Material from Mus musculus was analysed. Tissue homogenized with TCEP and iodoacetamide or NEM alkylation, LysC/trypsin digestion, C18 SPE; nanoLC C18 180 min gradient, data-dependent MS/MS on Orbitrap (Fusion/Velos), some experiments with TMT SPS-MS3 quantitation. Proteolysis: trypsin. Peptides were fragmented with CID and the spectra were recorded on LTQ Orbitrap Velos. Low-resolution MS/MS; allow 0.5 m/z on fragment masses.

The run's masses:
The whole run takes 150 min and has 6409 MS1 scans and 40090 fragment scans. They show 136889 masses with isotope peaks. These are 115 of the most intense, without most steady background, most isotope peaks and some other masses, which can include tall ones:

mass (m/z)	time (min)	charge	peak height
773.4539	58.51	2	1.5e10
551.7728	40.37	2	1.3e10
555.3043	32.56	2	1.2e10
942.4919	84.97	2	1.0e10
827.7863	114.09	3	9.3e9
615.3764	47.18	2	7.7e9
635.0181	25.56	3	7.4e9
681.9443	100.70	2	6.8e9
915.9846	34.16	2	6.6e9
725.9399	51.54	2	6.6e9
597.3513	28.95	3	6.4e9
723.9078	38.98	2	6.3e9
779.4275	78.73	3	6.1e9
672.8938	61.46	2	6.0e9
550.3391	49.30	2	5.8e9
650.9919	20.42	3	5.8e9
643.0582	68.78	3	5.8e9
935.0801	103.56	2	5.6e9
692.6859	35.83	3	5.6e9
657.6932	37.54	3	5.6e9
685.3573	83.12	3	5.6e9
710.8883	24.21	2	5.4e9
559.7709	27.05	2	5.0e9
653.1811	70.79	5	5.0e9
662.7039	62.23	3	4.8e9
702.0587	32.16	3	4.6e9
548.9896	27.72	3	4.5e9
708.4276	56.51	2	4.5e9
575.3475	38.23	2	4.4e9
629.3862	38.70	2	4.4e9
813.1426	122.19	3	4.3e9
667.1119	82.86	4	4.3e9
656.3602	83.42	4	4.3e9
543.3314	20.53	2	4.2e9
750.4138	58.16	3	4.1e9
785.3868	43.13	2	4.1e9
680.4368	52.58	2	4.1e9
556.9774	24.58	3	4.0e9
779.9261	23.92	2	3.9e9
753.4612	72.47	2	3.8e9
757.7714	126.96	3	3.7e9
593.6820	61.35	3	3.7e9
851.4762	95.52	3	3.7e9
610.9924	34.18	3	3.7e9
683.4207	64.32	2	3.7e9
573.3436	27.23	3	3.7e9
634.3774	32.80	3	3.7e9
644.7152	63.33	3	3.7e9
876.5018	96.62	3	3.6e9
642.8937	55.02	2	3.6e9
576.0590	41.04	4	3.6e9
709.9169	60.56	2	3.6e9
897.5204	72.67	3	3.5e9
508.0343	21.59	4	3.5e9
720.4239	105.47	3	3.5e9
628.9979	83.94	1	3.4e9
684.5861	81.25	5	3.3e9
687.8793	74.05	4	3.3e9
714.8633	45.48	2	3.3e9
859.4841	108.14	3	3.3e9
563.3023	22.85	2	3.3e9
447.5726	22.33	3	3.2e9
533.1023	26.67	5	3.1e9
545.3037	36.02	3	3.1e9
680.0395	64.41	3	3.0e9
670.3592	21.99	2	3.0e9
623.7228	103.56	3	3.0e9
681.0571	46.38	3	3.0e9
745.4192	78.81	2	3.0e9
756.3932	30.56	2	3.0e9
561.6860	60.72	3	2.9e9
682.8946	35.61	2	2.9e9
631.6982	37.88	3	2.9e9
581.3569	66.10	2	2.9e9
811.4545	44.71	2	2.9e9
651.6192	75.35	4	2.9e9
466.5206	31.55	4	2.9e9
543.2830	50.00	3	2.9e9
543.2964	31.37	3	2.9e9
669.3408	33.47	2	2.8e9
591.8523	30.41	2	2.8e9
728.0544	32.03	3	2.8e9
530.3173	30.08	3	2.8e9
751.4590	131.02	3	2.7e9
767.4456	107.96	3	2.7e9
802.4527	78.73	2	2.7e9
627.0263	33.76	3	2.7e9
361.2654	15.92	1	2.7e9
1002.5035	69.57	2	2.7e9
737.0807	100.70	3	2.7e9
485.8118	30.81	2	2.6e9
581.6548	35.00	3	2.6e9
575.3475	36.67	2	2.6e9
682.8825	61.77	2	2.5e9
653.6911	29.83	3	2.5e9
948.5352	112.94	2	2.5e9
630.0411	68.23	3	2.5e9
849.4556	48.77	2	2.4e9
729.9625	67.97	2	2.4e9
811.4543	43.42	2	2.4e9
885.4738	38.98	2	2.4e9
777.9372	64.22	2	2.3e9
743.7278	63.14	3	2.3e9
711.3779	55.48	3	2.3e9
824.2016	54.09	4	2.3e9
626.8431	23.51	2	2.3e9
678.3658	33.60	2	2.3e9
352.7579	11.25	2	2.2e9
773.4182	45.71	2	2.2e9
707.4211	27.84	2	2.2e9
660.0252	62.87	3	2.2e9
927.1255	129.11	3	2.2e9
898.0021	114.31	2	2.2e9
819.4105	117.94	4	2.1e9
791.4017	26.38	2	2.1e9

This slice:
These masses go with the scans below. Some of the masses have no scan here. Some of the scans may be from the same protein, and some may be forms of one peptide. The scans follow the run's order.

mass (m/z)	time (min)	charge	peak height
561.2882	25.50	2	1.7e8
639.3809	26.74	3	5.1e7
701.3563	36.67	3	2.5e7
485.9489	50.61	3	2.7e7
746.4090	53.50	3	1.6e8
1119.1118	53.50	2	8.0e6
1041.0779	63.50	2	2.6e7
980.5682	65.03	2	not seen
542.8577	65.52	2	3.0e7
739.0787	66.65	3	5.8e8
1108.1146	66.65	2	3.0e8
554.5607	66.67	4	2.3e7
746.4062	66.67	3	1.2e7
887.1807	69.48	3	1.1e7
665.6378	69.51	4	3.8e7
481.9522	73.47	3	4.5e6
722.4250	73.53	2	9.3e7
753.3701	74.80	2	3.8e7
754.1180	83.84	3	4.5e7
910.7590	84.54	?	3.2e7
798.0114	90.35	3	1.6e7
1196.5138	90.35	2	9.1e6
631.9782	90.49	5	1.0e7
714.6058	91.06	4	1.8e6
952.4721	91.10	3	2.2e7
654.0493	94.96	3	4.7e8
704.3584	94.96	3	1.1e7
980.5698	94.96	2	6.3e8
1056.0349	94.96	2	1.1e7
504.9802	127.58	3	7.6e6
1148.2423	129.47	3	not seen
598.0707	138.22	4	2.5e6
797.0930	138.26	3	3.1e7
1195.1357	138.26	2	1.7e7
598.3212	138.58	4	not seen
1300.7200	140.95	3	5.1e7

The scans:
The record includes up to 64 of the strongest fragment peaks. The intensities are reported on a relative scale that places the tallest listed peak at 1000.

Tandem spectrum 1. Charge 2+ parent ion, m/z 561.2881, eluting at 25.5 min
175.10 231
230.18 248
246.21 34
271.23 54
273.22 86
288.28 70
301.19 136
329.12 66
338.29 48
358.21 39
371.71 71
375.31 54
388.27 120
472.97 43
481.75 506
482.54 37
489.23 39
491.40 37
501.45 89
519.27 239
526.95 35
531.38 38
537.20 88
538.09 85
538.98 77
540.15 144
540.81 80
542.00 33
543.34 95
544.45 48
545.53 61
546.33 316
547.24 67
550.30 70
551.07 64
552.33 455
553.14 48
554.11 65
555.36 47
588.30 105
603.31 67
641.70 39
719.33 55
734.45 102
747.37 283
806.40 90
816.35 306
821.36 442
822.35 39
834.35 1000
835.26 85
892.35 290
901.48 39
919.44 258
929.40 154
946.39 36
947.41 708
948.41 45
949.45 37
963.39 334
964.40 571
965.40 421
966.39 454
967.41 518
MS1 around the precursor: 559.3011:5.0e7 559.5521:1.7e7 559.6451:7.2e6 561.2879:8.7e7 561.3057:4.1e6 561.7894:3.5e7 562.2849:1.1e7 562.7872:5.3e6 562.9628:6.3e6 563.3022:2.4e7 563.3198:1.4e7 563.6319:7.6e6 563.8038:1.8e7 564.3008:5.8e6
Rank 1: [TMT6plex]-ASMC[Nethylmaleimide]SIR
Confidence: 99%
Identified fragments: y1 (175.10), y2-NH3 (271.23), a1 (273.22), y2 (288.28), b1 (301.19), y3-NH3 (358.21), y3 (375.31), b2 (388.27), a3 (491.40), b3 (519.27), prec-H2O++ (552.33), y4 (603.31), a4 (719.33), y5 (734.45), b4 (747.37), a5 (806.40), b5-H2O (816.35), y6 (821.36), y6 isotope (822.35), b5 (834.35), b5 isotope (835.26), a6 (919.44), b6-H2O (929.40), b6 (947.41), b6 isotope (948.41)

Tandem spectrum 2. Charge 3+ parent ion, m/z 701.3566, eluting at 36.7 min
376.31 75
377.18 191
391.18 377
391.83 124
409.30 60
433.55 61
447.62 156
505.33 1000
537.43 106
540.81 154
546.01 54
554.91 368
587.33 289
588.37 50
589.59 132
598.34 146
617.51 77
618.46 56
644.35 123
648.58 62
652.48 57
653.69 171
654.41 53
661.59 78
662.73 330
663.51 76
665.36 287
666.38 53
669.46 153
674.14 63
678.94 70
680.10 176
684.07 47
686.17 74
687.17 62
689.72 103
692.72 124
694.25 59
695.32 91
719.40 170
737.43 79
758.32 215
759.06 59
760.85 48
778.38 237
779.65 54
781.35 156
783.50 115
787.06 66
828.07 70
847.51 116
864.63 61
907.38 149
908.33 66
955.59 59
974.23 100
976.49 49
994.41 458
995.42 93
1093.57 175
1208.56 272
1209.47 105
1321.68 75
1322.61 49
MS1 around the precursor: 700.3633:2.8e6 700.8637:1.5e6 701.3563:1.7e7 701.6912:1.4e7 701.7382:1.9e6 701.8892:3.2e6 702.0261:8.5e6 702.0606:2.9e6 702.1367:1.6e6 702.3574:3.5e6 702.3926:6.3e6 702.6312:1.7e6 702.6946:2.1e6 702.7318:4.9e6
Rank 1: [TMT6plex]-NQDGHIDVSEIQQSFR
Confidence: 99%
Identified fragments: b5++ (391.18), y3 (409.30), b6++ (447.62), b7++ (505.33), y4 (537.43), b8++ (554.91), b3 (587.33), b3 isotope (588.37), b9++ (598.34), b4 (644.35), y11++ (661.59), b10++ (662.73), y5 (665.36), y5 isotope (666.38), prec-H2O+++ (695.32), b11++ (719.40), y13++ (758.32), y6 (778.38), b5 (781.35), b12++ (783.50), b13++ (847.51), y7 (907.38), y7 isotope (908.33), b15-H2O++ (955.59), y8-H2O (976.49), y8 (994.41), y8 isotope (995.42), y9 (1093.57), y10 (1208.56), y10 isotope (1209.47), y11 (1321.68), y11 isotope (1322.61)

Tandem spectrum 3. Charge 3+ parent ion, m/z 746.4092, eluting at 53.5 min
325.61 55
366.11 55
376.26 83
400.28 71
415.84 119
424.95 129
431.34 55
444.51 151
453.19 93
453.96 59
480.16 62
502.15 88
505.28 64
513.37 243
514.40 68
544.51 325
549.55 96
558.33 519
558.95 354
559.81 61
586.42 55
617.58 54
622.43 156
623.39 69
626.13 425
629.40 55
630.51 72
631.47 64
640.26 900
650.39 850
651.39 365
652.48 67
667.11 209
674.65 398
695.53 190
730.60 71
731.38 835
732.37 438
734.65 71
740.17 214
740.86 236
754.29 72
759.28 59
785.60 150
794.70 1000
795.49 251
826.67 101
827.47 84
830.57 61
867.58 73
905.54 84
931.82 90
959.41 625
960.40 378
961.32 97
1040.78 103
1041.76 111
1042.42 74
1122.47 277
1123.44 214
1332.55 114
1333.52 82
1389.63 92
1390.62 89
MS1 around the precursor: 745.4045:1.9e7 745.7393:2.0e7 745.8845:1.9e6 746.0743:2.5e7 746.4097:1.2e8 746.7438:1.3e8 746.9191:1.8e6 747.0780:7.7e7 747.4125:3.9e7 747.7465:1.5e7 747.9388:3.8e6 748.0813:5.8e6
Rank 1: [TMT6plex]-AVLHPTGPLYC[Nethylmaleimide]PEEK[TMT6plex]
Confidence: 99%
Identified fragments: b4++ (325.61), y4++ (366.11), y1 (376.26), b2 (400.28), b6++ (424.95), b7-H2O++ (444.51), b7++ (453.19), y5++ (480.16), b8++ (502.15), y2 (505.28), b3 (513.37), b3 isotope (514.40), b9-H2O++ (549.55), b9++ (558.33), a4 (622.43), b10++ (640.26), b4 (650.39), b4 isotope (651.39), y8++ (667.11), y9++ (695.53), y4 (731.38), y4 isotope (732.37), y11-H2O++ (785.60), y11++ (794.70), b6-H2O (830.57), b7 (905.54), b14++ (931.82), y5 (959.41), y5 isotope (960.40), y6 (1122.47), y6 isotope (1123.44), y8 (1332.55), y8 isotope (1333.52), y9 (1389.63), y9 isotope (1390.62)

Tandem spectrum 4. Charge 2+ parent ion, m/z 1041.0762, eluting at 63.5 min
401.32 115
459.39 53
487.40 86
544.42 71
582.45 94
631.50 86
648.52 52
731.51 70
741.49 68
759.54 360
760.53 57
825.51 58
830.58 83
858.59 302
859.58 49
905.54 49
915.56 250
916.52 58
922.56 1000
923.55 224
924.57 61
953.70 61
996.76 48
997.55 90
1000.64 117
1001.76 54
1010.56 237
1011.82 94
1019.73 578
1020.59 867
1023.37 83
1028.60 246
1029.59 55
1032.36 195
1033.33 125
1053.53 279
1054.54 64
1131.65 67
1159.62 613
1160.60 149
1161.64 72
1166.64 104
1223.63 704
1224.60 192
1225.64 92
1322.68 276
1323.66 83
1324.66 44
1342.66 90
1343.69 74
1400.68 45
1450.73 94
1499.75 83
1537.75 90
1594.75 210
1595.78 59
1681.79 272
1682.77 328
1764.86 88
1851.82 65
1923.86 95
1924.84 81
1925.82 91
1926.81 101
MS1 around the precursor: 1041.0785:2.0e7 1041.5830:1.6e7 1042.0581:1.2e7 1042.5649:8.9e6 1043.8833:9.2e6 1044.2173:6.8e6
Rank 1: [TMT6plex]-SGLGSQVGLMPGSVGPVGPR
Confidence: 99%
Identified fragments: a3 (459.39), b3 (487.40), b4 (544.42), y6 (582.45), b5 (631.50), a6 (731.51), b6-H2O (741.49), b6 (759.54), b6 isotope (760.53), y9 (825.51), a7 (830.58), b7 (858.59), b7 isotope (859.58), y10-NH3 (905.54), b8 (915.56), b8 isotope (916.52), y10 (922.56), y10 isotope (923.55), a9 (1000.64), b9-H2O (1010.56), b9 (1028.60), b9 isotope (1029.59), prec-H2O++ (1032.36), y11 (1053.53), y11 isotope (1054.54), a10 (1131.65), b10 (1159.62), b10 isotope (1160.60), y12 (1166.64), y13 (1223.63), y13 isotope (1224.60), y14 (1322.68), y14 isotope (1323.66), b13 (1400.68), y15 (1450.73), b14 (1499.75), y16 (1537.75), y17 (1594.75), y17 isotope (1595.78), y19 (1764.86)

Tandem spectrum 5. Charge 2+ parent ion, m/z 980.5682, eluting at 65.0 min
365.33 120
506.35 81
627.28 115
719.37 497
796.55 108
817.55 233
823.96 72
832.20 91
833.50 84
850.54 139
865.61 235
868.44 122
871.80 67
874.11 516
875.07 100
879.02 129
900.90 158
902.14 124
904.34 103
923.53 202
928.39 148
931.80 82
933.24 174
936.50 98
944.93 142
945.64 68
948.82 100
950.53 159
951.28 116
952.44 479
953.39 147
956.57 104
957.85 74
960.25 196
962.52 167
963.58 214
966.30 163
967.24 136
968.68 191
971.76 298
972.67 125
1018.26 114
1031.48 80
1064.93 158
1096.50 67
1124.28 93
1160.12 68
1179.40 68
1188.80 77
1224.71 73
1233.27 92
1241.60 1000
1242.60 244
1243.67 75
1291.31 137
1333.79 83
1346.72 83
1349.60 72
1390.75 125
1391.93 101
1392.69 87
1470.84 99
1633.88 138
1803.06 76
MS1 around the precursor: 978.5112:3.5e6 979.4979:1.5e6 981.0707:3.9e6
Rank 1: [TMT6plex]-NVLYPLYQLGGPQLR
Confidence: 90%
Identified fragments: y6 (627.28), b4 (719.37), y8 (868.44), prec-H2O++ (971.76), y9 (1031.48), y11-NH3 (1224.71), y11 (1241.60), y11 isotope (1242.60), b9 (1333.79), b10 (1390.75), b10 isotope (1391.93)

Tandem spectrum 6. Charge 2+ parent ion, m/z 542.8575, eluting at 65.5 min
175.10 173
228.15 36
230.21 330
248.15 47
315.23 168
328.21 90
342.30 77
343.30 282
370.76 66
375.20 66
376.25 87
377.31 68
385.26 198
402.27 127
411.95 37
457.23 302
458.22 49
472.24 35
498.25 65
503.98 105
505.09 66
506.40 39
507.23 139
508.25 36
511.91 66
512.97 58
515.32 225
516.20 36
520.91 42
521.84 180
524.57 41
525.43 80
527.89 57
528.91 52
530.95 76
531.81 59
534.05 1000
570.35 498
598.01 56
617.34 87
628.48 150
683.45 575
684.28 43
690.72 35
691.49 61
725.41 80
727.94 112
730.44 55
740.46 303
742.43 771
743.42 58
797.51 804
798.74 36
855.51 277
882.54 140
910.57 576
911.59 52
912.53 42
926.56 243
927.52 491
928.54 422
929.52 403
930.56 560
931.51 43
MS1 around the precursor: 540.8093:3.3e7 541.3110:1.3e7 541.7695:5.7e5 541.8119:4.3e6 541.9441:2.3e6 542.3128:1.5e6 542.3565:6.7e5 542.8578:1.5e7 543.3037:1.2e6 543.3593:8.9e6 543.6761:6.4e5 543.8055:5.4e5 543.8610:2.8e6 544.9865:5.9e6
Rank 1: [TMT6plex]-LNILGGLR
Confidence: 99%
Identified fragments: y1 (175.10), a1 (315.23), y3-NH3 (328.21), b1 (343.30), y4-NH3 (385.26), y4 (402.27), b2 (457.23), b2 isotope (458.22), y5-NH3 (498.25), y5 (515.32), y5 isotope (516.20), prec-H2O++ (534.05), b3 (570.35), y6 (628.48), b4 (683.45), b4 isotope (684.28), y7-NH3 (725.41), b5 (740.46), y7 (742.43), y7 isotope (743.42), b6 (797.51), a7 (882.54), b7 (910.57), b7 isotope (911.59)

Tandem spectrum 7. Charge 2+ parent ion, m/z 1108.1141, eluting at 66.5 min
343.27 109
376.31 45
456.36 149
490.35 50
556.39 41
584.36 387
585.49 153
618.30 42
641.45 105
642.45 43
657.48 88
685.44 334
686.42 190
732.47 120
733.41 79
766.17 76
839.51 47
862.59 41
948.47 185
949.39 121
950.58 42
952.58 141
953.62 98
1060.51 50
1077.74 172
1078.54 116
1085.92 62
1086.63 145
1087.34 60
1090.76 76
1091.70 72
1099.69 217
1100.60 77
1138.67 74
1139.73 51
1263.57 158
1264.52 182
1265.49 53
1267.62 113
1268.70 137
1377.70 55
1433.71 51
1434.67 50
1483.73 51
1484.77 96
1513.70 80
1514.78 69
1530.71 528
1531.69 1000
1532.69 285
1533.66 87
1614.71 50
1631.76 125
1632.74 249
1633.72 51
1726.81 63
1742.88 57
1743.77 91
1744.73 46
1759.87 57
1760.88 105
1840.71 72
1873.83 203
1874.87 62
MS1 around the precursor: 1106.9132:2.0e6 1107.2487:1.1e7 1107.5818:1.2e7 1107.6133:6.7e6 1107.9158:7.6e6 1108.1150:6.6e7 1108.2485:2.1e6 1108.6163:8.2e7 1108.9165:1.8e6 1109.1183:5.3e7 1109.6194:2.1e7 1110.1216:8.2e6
Rank 1: [TMT6plex]-IIQTPGLWESENQNK[TMT6plex]
Confidence: 99%
Identified fragments: b1 (343.27), y1 (376.31), b2 (456.36), y2 (490.35), a3 (556.39), b3 (584.36), b3 isotope (585.49), y3 (618.30), a4 (657.48), b4 (685.44), b4 isotope (686.42), y4 (732.47), b6 (839.51), y6 (948.47), y6 isotope (949.39), b7 (952.58), b7 isotope (953.62), y7-NH3 (1060.51), b8 (1138.67), b8 isotope (1139.73), y8 (1263.57), b9 (1267.62), y10 (1433.71), y10 isotope (1434.67), b11 (1483.73), y11-NH3 (1513.70), y11-NH3 isotope (1514.78), y11 (1530.71), y12-NH3 (1614.71), y12 (1631.76), y13-NH3 (1742.88), y13 (1759.87)

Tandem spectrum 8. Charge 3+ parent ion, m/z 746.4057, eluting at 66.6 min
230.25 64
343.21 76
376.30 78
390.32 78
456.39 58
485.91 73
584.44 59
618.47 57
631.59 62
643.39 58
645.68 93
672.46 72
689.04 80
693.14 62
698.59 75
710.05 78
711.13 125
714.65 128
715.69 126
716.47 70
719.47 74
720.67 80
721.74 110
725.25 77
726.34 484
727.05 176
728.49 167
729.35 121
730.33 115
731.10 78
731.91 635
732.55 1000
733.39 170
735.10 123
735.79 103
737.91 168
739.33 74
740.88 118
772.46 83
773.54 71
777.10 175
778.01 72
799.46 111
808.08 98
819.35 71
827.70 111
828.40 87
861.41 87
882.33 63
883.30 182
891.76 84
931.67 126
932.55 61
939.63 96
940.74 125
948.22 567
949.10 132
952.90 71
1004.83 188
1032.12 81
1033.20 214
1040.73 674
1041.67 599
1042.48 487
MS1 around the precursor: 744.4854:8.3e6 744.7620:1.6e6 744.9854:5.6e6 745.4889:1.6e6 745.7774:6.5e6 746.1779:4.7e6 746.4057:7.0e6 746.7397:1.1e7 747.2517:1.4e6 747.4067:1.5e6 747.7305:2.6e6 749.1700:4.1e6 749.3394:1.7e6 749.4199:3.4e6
Compared with scan 7, this peptide measures about 21.98 Da heavier. Recurring here: scan 7's b1, b2, b3, y1, y3 and y4.
Rank 1: [TMT6plex]-IIQTPGLWESENQNK[TMT6plex] plus a sodium ion in place of a proton (+21.982 Da), site not determined
Confidence: 90%
Identified fragments: b1 (343.21), y1 (376.30), b2 (456.39), b3 (584.44), y3 (618.47), y8++ (643.39), b9++ (645.68), b10++ (689.04), y10-H2O++ (719.47), y10++ (728.49), y4 (732.55), y4 isotope (733.39), y11++ (777.10), y12++ (827.70), y5 (861.41), y13++ (891.76), b14++ (931.67), y14++ (948.22)

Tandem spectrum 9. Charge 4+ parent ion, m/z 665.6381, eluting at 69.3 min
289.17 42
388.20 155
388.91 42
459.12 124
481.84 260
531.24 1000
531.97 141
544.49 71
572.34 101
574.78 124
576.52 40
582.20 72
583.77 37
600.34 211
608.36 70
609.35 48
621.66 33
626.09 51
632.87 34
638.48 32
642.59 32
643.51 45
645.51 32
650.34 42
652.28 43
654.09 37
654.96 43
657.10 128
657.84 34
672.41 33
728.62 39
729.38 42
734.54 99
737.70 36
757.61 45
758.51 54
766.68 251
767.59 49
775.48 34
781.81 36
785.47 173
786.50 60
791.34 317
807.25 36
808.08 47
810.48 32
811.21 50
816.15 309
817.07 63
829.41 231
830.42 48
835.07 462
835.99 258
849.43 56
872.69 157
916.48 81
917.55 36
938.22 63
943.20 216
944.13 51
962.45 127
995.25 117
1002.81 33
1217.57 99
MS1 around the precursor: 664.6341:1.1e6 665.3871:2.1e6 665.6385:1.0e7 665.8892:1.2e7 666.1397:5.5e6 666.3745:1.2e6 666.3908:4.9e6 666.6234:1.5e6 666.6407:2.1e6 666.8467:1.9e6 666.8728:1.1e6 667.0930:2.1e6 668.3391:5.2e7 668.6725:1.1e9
Rank 1: [TMT6plex]-NDIVNMLVGNK[TMT6plex]IDK[TMT6plex]ENR
Confidence: 99%
Identified fragments: y2 (289.17), y4++ (388.20), b2 (459.12), b3 (572.34), b10++ (650.34), y15+++ (734.54), y9++ (766.68), y4 (775.48), b5 (785.47), b5 isotope (786.50), b15+++ (791.34), y10++ (816.15), b16+++ or b11++ (829.41), y11++ (872.69), b6 (916.48), b6 isotope (917.55), y12++ (938.22), b13++ (943.20), y13++ (995.25)

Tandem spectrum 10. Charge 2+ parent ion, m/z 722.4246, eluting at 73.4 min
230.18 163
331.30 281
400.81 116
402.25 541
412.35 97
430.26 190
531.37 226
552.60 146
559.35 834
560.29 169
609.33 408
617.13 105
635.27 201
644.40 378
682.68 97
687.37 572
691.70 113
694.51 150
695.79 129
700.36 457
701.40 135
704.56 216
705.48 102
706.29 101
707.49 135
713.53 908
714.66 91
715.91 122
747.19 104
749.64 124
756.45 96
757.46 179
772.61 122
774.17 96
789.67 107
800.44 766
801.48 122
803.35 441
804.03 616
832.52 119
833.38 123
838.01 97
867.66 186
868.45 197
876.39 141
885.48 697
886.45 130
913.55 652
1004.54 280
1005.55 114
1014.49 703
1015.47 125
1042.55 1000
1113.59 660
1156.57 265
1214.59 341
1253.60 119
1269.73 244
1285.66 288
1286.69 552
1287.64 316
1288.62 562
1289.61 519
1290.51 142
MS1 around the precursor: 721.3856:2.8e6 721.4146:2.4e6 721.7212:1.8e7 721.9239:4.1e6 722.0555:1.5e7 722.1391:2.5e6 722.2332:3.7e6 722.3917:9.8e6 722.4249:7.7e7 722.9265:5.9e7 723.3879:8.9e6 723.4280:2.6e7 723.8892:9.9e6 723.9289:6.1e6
Rank 1: [TMT6plex]-ELSQLLNEIR
Confidence: 95%
Identified fragments: a1 (331.30), a3 or y4 (531.37), b3 (559.35), b3 isotope (560.29), y5 (644.40), b4 (687.37), prec-H2O++ (713.53), y6 (757.46), b5 (800.44), b5 isotope (801.48), y7-NH3 (868.45), y7 (885.48), y7 isotope (886.45), b6 (913.55), b8 (1156.57), b9 (1269.73)

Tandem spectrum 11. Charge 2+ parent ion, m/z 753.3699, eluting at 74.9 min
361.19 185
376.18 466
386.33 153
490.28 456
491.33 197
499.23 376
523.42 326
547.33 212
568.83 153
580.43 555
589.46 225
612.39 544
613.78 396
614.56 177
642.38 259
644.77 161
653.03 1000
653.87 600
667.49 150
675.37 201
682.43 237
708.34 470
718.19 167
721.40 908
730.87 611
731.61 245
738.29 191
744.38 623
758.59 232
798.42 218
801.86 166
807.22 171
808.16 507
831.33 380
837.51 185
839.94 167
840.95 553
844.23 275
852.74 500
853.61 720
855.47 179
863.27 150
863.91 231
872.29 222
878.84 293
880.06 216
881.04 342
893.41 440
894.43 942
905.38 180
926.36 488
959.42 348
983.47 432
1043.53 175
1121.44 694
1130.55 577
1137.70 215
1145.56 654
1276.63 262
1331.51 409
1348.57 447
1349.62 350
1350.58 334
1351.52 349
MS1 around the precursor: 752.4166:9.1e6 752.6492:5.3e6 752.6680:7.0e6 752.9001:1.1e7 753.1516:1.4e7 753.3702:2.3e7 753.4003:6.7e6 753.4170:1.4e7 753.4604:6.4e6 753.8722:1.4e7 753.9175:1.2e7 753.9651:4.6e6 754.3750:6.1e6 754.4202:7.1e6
Rank 1: [TMT6plex]-MWQSMC[Nethylmaleimide]PLR
Confidence: 90%
Identified fragments: b1 (361.19), b2 (547.33), b3 (675.37), y6 (831.33), b5 (893.41), y7 (959.42), b6 (1121.44), y8 (1145.56), b8 (1331.51)

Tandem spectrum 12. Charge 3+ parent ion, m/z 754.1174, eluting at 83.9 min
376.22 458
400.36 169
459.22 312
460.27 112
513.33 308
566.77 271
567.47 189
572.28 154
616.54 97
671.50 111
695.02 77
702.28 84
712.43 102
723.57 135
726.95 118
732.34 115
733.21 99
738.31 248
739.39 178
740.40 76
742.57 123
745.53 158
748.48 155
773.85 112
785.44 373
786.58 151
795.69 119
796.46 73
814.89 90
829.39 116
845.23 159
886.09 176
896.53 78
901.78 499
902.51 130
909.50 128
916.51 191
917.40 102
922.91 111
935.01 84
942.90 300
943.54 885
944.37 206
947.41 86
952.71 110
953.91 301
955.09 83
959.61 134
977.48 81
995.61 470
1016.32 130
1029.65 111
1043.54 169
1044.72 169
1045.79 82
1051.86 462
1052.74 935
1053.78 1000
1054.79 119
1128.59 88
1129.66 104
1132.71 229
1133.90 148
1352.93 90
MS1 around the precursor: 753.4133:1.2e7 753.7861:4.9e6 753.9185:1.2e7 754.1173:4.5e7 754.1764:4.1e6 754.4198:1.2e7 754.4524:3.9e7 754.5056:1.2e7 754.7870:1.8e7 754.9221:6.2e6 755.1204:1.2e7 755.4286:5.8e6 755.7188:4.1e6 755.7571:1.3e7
Relative to scan 9, this peptide measures about 399.19 Da lighter. Recurring here: that scan's b2, b3, b5, b6 and b13++. Shifted by that mass, divided by the ion's charge: scan 9's y4 to 376.22 (y1 here), y10++ to 616.54 (y7++ here), y12++ to 738.31 (y9++ here), y13++ to 795.69 (y10++ here).
Rank 1: [TMT6plex]-NDIVNMLVGNK[TMT6plex]IDK[TMT6plex]
Confidence: 99%
Identified fragments: y1 (376.22), b2 (459.22), b2 isotope (460.27), b3 (572.28), y7++ (616.54), b4 (671.50), y9++ (738.31), b5 (785.44), b5 isotope (786.58), y10++ (795.69), y11++ (845.23), y12++ (901.78), b6 (916.51), b6 isotope (917.40), b13++ (942.90), b7 (1029.65), b8 (1128.59), y6 (1132.71), y6 isotope (1133.90)

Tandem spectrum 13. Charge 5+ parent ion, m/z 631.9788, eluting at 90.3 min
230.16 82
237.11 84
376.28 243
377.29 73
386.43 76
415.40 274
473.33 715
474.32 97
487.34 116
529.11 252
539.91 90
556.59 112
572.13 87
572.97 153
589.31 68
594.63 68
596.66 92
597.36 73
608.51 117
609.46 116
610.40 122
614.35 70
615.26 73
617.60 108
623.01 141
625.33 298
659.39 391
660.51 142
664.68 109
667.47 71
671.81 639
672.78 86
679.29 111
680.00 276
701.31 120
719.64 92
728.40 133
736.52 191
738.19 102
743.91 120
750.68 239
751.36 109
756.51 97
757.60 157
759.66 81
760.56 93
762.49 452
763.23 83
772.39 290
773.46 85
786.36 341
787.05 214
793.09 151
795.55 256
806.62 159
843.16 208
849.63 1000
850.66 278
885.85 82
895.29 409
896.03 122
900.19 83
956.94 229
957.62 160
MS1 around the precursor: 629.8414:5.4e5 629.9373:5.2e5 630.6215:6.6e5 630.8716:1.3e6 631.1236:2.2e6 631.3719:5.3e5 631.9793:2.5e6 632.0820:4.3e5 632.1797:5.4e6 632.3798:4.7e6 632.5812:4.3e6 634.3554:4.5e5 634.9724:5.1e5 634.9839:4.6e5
Rank 1: [TMT6plex]-TVGGDLVEK[TMT6plex]VDLIDK[TMT6plex]FEHPK[TMT6plex]
Confidence: 99%
Identified fragments: y1 (376.28), y1 isotope (377.29), y2 (473.33), y2 isotope (474.32), b3 (487.34), y3 (610.40), b5 (659.39), b5 isotope (660.51), y13+++ (762.49), b6 (772.39), b6 isotope (773.46), b11++ (786.36), y9++ (793.09), b12++ (843.16), b17+++ (849.63), b18+++ (895.29)

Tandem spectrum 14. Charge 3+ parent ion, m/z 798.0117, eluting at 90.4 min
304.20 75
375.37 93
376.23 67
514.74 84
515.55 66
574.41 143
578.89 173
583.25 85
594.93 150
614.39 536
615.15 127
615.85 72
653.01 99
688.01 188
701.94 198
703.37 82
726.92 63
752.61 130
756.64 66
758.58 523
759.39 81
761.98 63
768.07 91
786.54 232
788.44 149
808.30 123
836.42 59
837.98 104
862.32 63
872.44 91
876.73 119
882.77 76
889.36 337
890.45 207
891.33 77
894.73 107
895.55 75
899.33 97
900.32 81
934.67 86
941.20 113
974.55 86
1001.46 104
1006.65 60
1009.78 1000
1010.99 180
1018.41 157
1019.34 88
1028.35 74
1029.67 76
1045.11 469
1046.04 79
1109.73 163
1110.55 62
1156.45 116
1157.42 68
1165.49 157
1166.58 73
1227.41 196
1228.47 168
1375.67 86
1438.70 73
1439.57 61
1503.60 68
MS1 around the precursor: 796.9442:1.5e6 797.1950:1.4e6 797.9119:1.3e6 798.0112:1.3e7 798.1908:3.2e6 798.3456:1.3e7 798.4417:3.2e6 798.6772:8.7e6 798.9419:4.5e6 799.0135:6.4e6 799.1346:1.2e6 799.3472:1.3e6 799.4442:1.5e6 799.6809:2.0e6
Rank 1: [TMT6plex]-YMEDMEQAFESC[Nethylmaleimide]QAAER
Confidence: 99%
Identified fragments: y2 (304.20), b6++ (514.74), y5 or y9-H2O++ (574.41), b7++ (578.89), y9++ (583.25), b8++ (614.39), b9++ (688.01), b10++ (752.61), y7-NH3 (872.44), y7 (889.36), y7 isotope (890.45), b5 (899.33), y15++ (934.67), b14++ (1009.78), y8 (1018.41), y8 isotope (1019.34), b6 (1028.35), b15++ (1045.11), b16++ (1109.73), b7 (1156.45), b7 isotope (1157.42), y9 (1165.49), y9 isotope (1166.58), b8 (1227.41), b8 isotope (1228.47), b10 (1503.60)

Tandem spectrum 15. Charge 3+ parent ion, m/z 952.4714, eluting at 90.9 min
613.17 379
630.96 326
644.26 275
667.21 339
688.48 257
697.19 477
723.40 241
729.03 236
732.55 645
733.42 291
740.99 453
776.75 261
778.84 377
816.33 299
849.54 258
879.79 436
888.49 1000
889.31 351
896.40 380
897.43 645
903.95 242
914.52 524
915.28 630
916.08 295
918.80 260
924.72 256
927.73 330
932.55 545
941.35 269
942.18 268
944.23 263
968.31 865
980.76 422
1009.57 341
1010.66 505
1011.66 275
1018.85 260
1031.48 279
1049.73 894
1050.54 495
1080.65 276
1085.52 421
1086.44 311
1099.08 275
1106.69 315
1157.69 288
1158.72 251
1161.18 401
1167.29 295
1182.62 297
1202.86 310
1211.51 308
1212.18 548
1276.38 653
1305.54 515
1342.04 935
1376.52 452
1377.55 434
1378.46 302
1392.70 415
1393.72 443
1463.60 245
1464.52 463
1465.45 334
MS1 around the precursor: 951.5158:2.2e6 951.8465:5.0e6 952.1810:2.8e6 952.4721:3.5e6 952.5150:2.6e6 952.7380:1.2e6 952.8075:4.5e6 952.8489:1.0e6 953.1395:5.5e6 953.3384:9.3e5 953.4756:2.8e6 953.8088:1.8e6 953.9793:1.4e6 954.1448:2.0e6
Rank 1: [TMT6plex]-GSQFTYGDYQSPNTAITQMTFLR
Confidence: 90%
Identified fragments: y5 (667.21), y12++ (697.19), b11-H2O++ (723.40), b11++ (732.55), b14++ (888.49), y7 (896.40), b16++ (980.76), y8 (1009.57), b17++ (1031.48), y9 (1080.65), b8 (1085.52), b8 isotope (1086.44), b20++ (1211.51), b10 (1376.52), b10 isotope (1377.55), y12 (1392.70), y12 isotope (1393.72), b11 (1463.60)

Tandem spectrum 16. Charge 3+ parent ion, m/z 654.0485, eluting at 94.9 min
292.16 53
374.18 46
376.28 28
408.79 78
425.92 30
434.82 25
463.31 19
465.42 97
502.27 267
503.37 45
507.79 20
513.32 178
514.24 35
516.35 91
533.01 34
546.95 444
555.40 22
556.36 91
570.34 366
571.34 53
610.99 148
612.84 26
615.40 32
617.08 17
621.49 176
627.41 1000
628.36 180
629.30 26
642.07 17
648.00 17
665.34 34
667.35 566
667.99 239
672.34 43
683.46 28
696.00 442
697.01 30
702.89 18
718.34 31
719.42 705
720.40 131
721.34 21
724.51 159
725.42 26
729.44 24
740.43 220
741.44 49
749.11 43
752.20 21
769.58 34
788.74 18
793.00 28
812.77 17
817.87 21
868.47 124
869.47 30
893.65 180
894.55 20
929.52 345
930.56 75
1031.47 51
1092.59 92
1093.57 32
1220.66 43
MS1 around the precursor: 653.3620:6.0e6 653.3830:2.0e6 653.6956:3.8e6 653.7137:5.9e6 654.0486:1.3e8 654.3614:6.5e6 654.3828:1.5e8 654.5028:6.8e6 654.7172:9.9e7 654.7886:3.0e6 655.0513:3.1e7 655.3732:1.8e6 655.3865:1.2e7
Same neutral mass as scan 5, at another charge, but 30 min later. Recurring here: that scan's b4, y6, y8 and y9.
Rank 1: [TMT6plex]-NVLYPLYQLGGPQLR
Confidence: 99%
Identified fragments: y8++ (434.82), b6++ (465.42), y4 (513.32), y4 isotope (514.24), y9++ (516.35), b7++ (546.95), b3 (556.36), y5 (570.34), y5 isotope (571.34), b8++ (610.99), y11++ (621.49), y6 (627.41), y6 isotope (628.36), b9++ (667.35), b10++ (696.00), b4 (719.42), b4 isotope (720.40), b11++ (724.51), y7 (740.43), y7 isotope (741.44), y8 (868.47), y8 isotope (869.47), b14++ (893.65), b6 (929.52), b6 isotope (930.56), y9 (1031.47), b7 (1092.59), b7 isotope (1093.57), b8 (1220.66)

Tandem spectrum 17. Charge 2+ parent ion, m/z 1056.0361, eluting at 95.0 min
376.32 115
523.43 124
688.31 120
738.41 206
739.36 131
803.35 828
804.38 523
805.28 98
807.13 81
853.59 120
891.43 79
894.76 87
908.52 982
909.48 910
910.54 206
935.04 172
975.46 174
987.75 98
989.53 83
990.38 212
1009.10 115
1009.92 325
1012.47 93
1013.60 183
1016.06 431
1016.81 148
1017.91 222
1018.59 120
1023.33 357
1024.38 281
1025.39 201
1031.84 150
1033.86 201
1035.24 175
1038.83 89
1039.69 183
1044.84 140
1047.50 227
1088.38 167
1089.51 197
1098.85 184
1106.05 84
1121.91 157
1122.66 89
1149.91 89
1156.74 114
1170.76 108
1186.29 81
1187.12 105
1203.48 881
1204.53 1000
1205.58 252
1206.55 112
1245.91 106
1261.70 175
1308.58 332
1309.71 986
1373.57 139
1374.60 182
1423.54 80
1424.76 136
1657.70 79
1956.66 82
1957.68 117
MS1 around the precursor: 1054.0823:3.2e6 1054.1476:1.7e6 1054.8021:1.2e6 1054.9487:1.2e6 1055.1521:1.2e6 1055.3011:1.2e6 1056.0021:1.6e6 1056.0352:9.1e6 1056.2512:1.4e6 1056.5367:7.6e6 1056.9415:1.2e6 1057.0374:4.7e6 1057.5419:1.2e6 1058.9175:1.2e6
Rank 1: [TMT6plex]-TC[Nethylmaleimide]EDWVDGISQFK[TMT6plex]
Confidence: 99%
Identified fragments: y1 (376.32), y2 (523.43), b3 (688.31), y4 (738.41), b4 (803.35), b4 isotope (804.38), y6 (908.52), b5 (989.53), b6 (1088.38), y8 (1122.66), b7 (1203.48), y9 (1308.58), b9 (1373.57)

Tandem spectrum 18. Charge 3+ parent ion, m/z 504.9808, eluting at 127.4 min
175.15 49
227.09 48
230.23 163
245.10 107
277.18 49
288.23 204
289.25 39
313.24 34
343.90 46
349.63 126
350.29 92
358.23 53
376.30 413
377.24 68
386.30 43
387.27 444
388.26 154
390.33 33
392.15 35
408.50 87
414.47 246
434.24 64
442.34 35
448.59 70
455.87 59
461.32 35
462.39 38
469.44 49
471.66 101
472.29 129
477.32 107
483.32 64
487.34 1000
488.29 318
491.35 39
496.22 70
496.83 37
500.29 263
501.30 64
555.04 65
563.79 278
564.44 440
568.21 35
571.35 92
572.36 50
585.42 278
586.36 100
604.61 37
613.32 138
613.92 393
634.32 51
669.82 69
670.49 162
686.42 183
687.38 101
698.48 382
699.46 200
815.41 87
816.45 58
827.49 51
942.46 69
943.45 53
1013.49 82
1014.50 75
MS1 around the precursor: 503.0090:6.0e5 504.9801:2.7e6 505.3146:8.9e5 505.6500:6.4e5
Rank 1: [TMT6plex]-IELLEDALVLR
Confidence: 99%
Identified fragments: y1 (175.15), y2 (288.23), y6++ (343.90), y3 (387.27), y3 isotope (388.26), y7++ (408.50), b5++ (414.47), b6++ (471.66), b2 (472.29), y4-NH3 (483.32), y4 (500.29), y4 isotope (501.30), b8++ (563.79), y5 (571.35), b3 (585.42), b3 isotope (586.36), b9++ (613.32), y6 (686.42), y6 isotope (687.38), b4 (698.48), b4 isotope (699.46), y7 (815.41), y7 isotope (816.45), b5 (827.49), b6 (942.46), b6 isotope (943.45), b7 (1013.49)

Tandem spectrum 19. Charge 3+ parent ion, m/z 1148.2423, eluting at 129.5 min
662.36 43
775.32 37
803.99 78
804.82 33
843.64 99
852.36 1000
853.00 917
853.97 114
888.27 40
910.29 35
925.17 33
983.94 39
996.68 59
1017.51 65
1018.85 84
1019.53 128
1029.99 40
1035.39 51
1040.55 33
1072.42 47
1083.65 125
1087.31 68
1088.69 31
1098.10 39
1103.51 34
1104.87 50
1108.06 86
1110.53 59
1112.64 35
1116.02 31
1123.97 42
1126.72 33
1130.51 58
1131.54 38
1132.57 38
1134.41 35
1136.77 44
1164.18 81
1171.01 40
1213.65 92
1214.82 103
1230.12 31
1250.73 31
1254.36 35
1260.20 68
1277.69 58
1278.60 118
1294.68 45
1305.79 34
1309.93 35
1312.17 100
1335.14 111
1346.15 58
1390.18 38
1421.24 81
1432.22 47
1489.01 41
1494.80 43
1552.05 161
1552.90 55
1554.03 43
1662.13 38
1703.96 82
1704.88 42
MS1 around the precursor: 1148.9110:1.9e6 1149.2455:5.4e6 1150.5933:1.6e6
Rank 1: [Acetyl]-AAGVDFGDLELFEAFDPPEESTPK[TMT6plex]PVHTR
Confidence: 90%
Identified fragments: b8 (775.32), y13++ or y20+++ (852.36), b10 (1017.51), y16++ (1019.53), y17++ (1083.65), b11-H2O (1112.64), b11 (1130.51), b11 isotope (1131.54), y19++ (1213.65), b12 (1277.69), y20++ (1278.60), y21++ (1335.14), y25++ (1552.05), y13 (1703.96), y13 isotope (1704.88)

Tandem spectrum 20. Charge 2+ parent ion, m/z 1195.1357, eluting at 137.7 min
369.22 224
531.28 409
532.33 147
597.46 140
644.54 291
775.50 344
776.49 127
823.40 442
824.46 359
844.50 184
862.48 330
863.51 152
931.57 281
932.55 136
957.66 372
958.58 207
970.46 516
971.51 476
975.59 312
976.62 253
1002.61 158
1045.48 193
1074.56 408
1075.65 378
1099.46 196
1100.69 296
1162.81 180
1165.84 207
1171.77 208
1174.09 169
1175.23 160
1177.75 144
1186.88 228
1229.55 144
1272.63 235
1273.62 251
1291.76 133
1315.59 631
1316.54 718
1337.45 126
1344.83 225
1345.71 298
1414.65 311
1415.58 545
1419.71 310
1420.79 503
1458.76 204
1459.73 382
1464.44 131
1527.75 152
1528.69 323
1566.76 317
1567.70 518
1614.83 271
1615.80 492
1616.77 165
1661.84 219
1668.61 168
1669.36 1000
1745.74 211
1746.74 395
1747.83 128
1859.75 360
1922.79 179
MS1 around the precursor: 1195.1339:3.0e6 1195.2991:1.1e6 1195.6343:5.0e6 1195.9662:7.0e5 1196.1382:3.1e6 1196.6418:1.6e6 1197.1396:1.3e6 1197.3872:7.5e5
Rank 1: [TMT6plex]-TSLIMSLVSEEFPEEVPPR
Confidence: 99%
Identified fragments: y3 (369.22), b3 (531.28), b3 isotope (532.33), y5 (597.46), b4 (644.54), b5 (775.50), b5 isotope (776.49), y7 (823.40), b6-H2O (844.50), b6 (862.48), b6 isotope (863.51), y8 (970.46), b7 (975.59), b8 (1074.56), y9 (1099.46), b10-H2O (1272.63), y11 (1315.59), y12 (1414.65), b11 (1419.71), y13 (1527.75), b12 (1566.76), y14 (1614.83), y15 (1745.74)

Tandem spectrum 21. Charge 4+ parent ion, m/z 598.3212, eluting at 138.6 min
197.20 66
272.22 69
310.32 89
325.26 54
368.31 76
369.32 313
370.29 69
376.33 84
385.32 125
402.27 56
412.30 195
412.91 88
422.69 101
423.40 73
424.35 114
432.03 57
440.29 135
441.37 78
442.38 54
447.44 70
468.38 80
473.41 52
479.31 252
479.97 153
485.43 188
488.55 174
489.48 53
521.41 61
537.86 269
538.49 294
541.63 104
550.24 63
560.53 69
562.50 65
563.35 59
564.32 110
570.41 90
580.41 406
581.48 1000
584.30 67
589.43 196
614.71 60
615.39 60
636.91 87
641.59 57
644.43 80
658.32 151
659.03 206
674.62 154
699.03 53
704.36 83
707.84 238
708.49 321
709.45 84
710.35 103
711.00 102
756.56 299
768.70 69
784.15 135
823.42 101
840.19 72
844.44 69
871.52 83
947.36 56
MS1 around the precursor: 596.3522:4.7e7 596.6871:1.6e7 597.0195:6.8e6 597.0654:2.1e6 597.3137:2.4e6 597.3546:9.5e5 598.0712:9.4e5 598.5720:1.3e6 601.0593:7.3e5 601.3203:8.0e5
Rank 1: [TMT6plex]-TSLIMSLVSEEFPEEVPPR isolated at M+1
Confidence: 99%
Identified fragments: y2 (272.22), y3 (369.32), y3 isotope (370.29), y7++ (412.30), y4 (468.38), y9++ (550.24), b9++ (581.48), y10++ (614.71), b10-H2O++ (636.91), b4 (644.43), y11++ (658.32), y12++ (707.84), b11++ (710.35), b12++ (784.15), y7 (823.42), b6-H2O (844.44)

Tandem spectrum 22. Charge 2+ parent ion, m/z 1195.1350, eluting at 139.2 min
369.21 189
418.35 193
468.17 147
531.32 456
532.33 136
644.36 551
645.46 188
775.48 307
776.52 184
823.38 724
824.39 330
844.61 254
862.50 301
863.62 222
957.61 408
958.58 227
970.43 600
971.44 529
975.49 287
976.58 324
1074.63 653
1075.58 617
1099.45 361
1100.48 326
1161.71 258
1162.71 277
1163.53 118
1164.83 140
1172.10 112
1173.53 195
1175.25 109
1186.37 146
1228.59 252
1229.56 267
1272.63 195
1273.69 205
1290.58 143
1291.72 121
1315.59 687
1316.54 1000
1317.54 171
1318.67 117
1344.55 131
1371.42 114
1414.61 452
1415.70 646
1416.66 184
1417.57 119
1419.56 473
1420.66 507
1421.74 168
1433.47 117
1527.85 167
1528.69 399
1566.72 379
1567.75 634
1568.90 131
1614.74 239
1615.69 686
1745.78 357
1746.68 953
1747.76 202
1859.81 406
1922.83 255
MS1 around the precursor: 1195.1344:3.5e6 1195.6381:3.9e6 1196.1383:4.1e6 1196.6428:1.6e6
Same precursor as scan 20, but 2 min later. The peaks in common include that scan's y7, y8, y9, y11, y12, y13, y14 and y15.
Rank 1: [TMT6plex]-TSLIMSLVSEEFPEEVPPR
Confidence: 99%
Identified fragments: y3 (369.21), b2 (418.35), y4 (468.17), b3 (531.32), b3 isotope (532.33), b4 (644.36), b4 isotope (645.46), b5 (775.48), b5 isotope (776.52), y7 (823.38), y7 isotope (824.39), b6 (862.50), b7-H2O (957.61), b7-H2O isotope (958.58), y8 (970.43), b7 (975.49), b8 (1074.63), y9 (1099.45), b9 (1161.71), prec-H2O++ (1186.37), y10 (1228.59), b10-H2O (1272.63), b10 (1290.58), b10 isotope (1291.72), y11 (1315.59), y12 (1414.61), b11 (1419.56), b11 isotope (1420.66), y13 (1527.85), b12 (1566.72), y14 (1614.74), y15 (1745.78)

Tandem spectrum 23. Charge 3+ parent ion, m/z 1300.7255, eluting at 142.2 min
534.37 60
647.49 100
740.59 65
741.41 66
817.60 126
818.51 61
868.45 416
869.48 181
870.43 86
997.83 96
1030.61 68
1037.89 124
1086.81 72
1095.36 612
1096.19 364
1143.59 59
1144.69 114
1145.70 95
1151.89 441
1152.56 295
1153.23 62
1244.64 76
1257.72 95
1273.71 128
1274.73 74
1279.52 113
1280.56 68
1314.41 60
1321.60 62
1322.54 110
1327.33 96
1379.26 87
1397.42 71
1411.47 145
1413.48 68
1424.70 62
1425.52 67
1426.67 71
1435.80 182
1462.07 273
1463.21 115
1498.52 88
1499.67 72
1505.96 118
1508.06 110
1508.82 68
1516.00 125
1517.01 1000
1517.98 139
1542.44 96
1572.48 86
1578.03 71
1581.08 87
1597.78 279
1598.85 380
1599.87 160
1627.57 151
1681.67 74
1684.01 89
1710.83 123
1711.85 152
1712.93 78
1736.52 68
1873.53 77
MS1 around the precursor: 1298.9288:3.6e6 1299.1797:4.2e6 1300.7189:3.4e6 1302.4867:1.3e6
Rank 1: unidentified

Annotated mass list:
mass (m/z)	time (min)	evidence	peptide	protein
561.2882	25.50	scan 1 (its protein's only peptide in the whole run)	[TMT6plex]-ASMC[Nethylmaleimide]SIR	Cast (rests on one peptide)
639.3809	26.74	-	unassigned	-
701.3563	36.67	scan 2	[TMT6plex]-NQDGHIDVSEIQQSFR	Slc25a23
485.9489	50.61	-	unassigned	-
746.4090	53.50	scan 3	[TMT6plex]-AVLHPTGPLYC[Nethylmaleimide]PEEK[TMT6plex]	Rhot1
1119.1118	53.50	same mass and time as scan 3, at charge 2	[TMT6plex]-AVLHPTGPLYC[Nethylmaleimide]PEEK[TMT6plex]	Rhot1
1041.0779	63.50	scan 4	[TMT6plex]-SGLGSQVGLMPGSVGPVGPR	Col5a2
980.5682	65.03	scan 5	[TMT6plex]-NVLYPLYQLGGPQLR	Mrpl23
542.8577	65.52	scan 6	[TMT6plex]-LNILGGLR	Slc25a23
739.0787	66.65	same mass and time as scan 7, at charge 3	[TMT6plex]-IIQTPGLWESENQNK[TMT6plex]	Rab18
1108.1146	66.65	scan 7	[TMT6plex]-IIQTPGLWESENQNK[TMT6plex]	Rab18
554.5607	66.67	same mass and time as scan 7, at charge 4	[TMT6plex]-IIQTPGLWESENQNK[TMT6plex]	Rab18
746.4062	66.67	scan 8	[TMT6plex]-IIQTPGLWESENQNK[TMT6plex] with a sodium ion in place of a proton (+21.982 Da) (unlocalised)	Rab18
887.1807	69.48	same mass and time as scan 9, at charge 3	[TMT6plex]-NDIVNMLVGNK[TMT6plex]IDK[TMT6plex]ENR	Rab18
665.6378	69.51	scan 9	[TMT6plex]-NDIVNMLVGNK[TMT6plex]IDK[TMT6plex]ENR	Rab18
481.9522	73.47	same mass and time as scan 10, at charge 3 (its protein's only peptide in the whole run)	[TMT6plex]-ELSQLLNEIR	Krt222 (or a close relative) (rests on one peptide)
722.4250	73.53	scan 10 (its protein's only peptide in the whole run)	[TMT6plex]-ELSQLLNEIR	Krt222 (or a close relative) (rests on one peptide)
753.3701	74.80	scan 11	[TMT6plex]-MWQSMC[Nethylmaleimide]PLR	Snrnp200
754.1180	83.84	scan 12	[TMT6plex]-NDIVNMLVGNK[TMT6plex]IDK[TMT6plex]	Rab18
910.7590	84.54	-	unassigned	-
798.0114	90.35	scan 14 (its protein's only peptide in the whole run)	[TMT6plex]-YMEDMEQAFESC[Nethylmaleimide]QAAER	Pacsin3 (rests on one peptide)
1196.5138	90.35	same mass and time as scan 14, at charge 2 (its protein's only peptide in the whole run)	[TMT6plex]-YMEDMEQAFESC[Nethylmaleimide]QAAER	Pacsin3 (rests on one peptide)
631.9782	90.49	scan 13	[TMT6plex]-TVGGDLVEK[TMT6plex]VDLIDK[TMT6plex]FEHPK[TMT6plex]	Fars2
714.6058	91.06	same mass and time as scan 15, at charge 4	[TMT6plex]-GSQFTYGDYQSPNTAITQMTFLR	Col5a2
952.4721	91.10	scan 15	[TMT6plex]-GSQFTYGDYQSPNTAITQMTFLR	Col5a2
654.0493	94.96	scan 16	[TMT6plex]-NVLYPLYQLGGPQLR	Mrpl23
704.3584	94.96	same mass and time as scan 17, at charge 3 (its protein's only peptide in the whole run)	[TMT6plex]-TC[Nethylmaleimide]EDWVDGISQFK[TMT6plex]	Bphl (rests on one peptide)
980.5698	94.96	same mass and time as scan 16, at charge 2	[TMT6plex]-NVLYPLYQLGGPQLR	Mrpl23
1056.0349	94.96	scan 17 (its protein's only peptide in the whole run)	[TMT6plex]-TC[Nethylmaleimide]EDWVDGISQFK[TMT6plex]	Bphl (rests on one peptide)
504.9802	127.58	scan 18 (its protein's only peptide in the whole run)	[TMT6plex]-IELLEDALVLR	Snap47 (rests on one peptide)
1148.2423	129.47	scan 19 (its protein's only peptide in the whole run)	[Acetyl]-AAGVDFGDLELFEAFDPPEESTPK[TMT6plex]PVHTR	Zcchc8 (rests on one peptide)
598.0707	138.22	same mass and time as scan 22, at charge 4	[TMT6plex]-TSLIMSLVSEEFPEEVPPR	Rhot1
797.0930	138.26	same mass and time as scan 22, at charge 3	[TMT6plex]-TSLIMSLVSEEFPEEVPPR	Rhot1
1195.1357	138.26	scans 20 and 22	[TMT6plex]-TSLIMSLVSEEFPEEVPPR	Rhot1
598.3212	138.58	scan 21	[TMT6plex]-TSLIMSLVSEEFPEEVPPR isolated at M+1	Rhot1
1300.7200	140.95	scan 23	unassigned	-

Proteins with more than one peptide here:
- Scans 2 and 6: 2 peptides of Mitochondrial adenyl nucleotide antiporter SLC25A23 (Slc25a23, Q6GQS1). These scans cover residues 91-106 and 222-229 of its 467 residues.
- Scans 3, 20, 21 and 22: 2 peptides of Mitochondrial Rho GTPase 1 (Rhot1, Q8BG51). These scans cover residues 31-49 and 178-192 of its 631 residues.
- Scans 4 and 15: 2 peptides of Collagen alpha-2(V) chain (Col5a2, Q3U962). These scans cover residues 200-219 and 1367-1389 of its 1497 residues.
- Scans 7, 8, 9 and 12: 3 peptides of Ras-related protein Rab-18 (Rab18, P35293). These scans cover residues 113-129 and 169-183 of its 206 residues.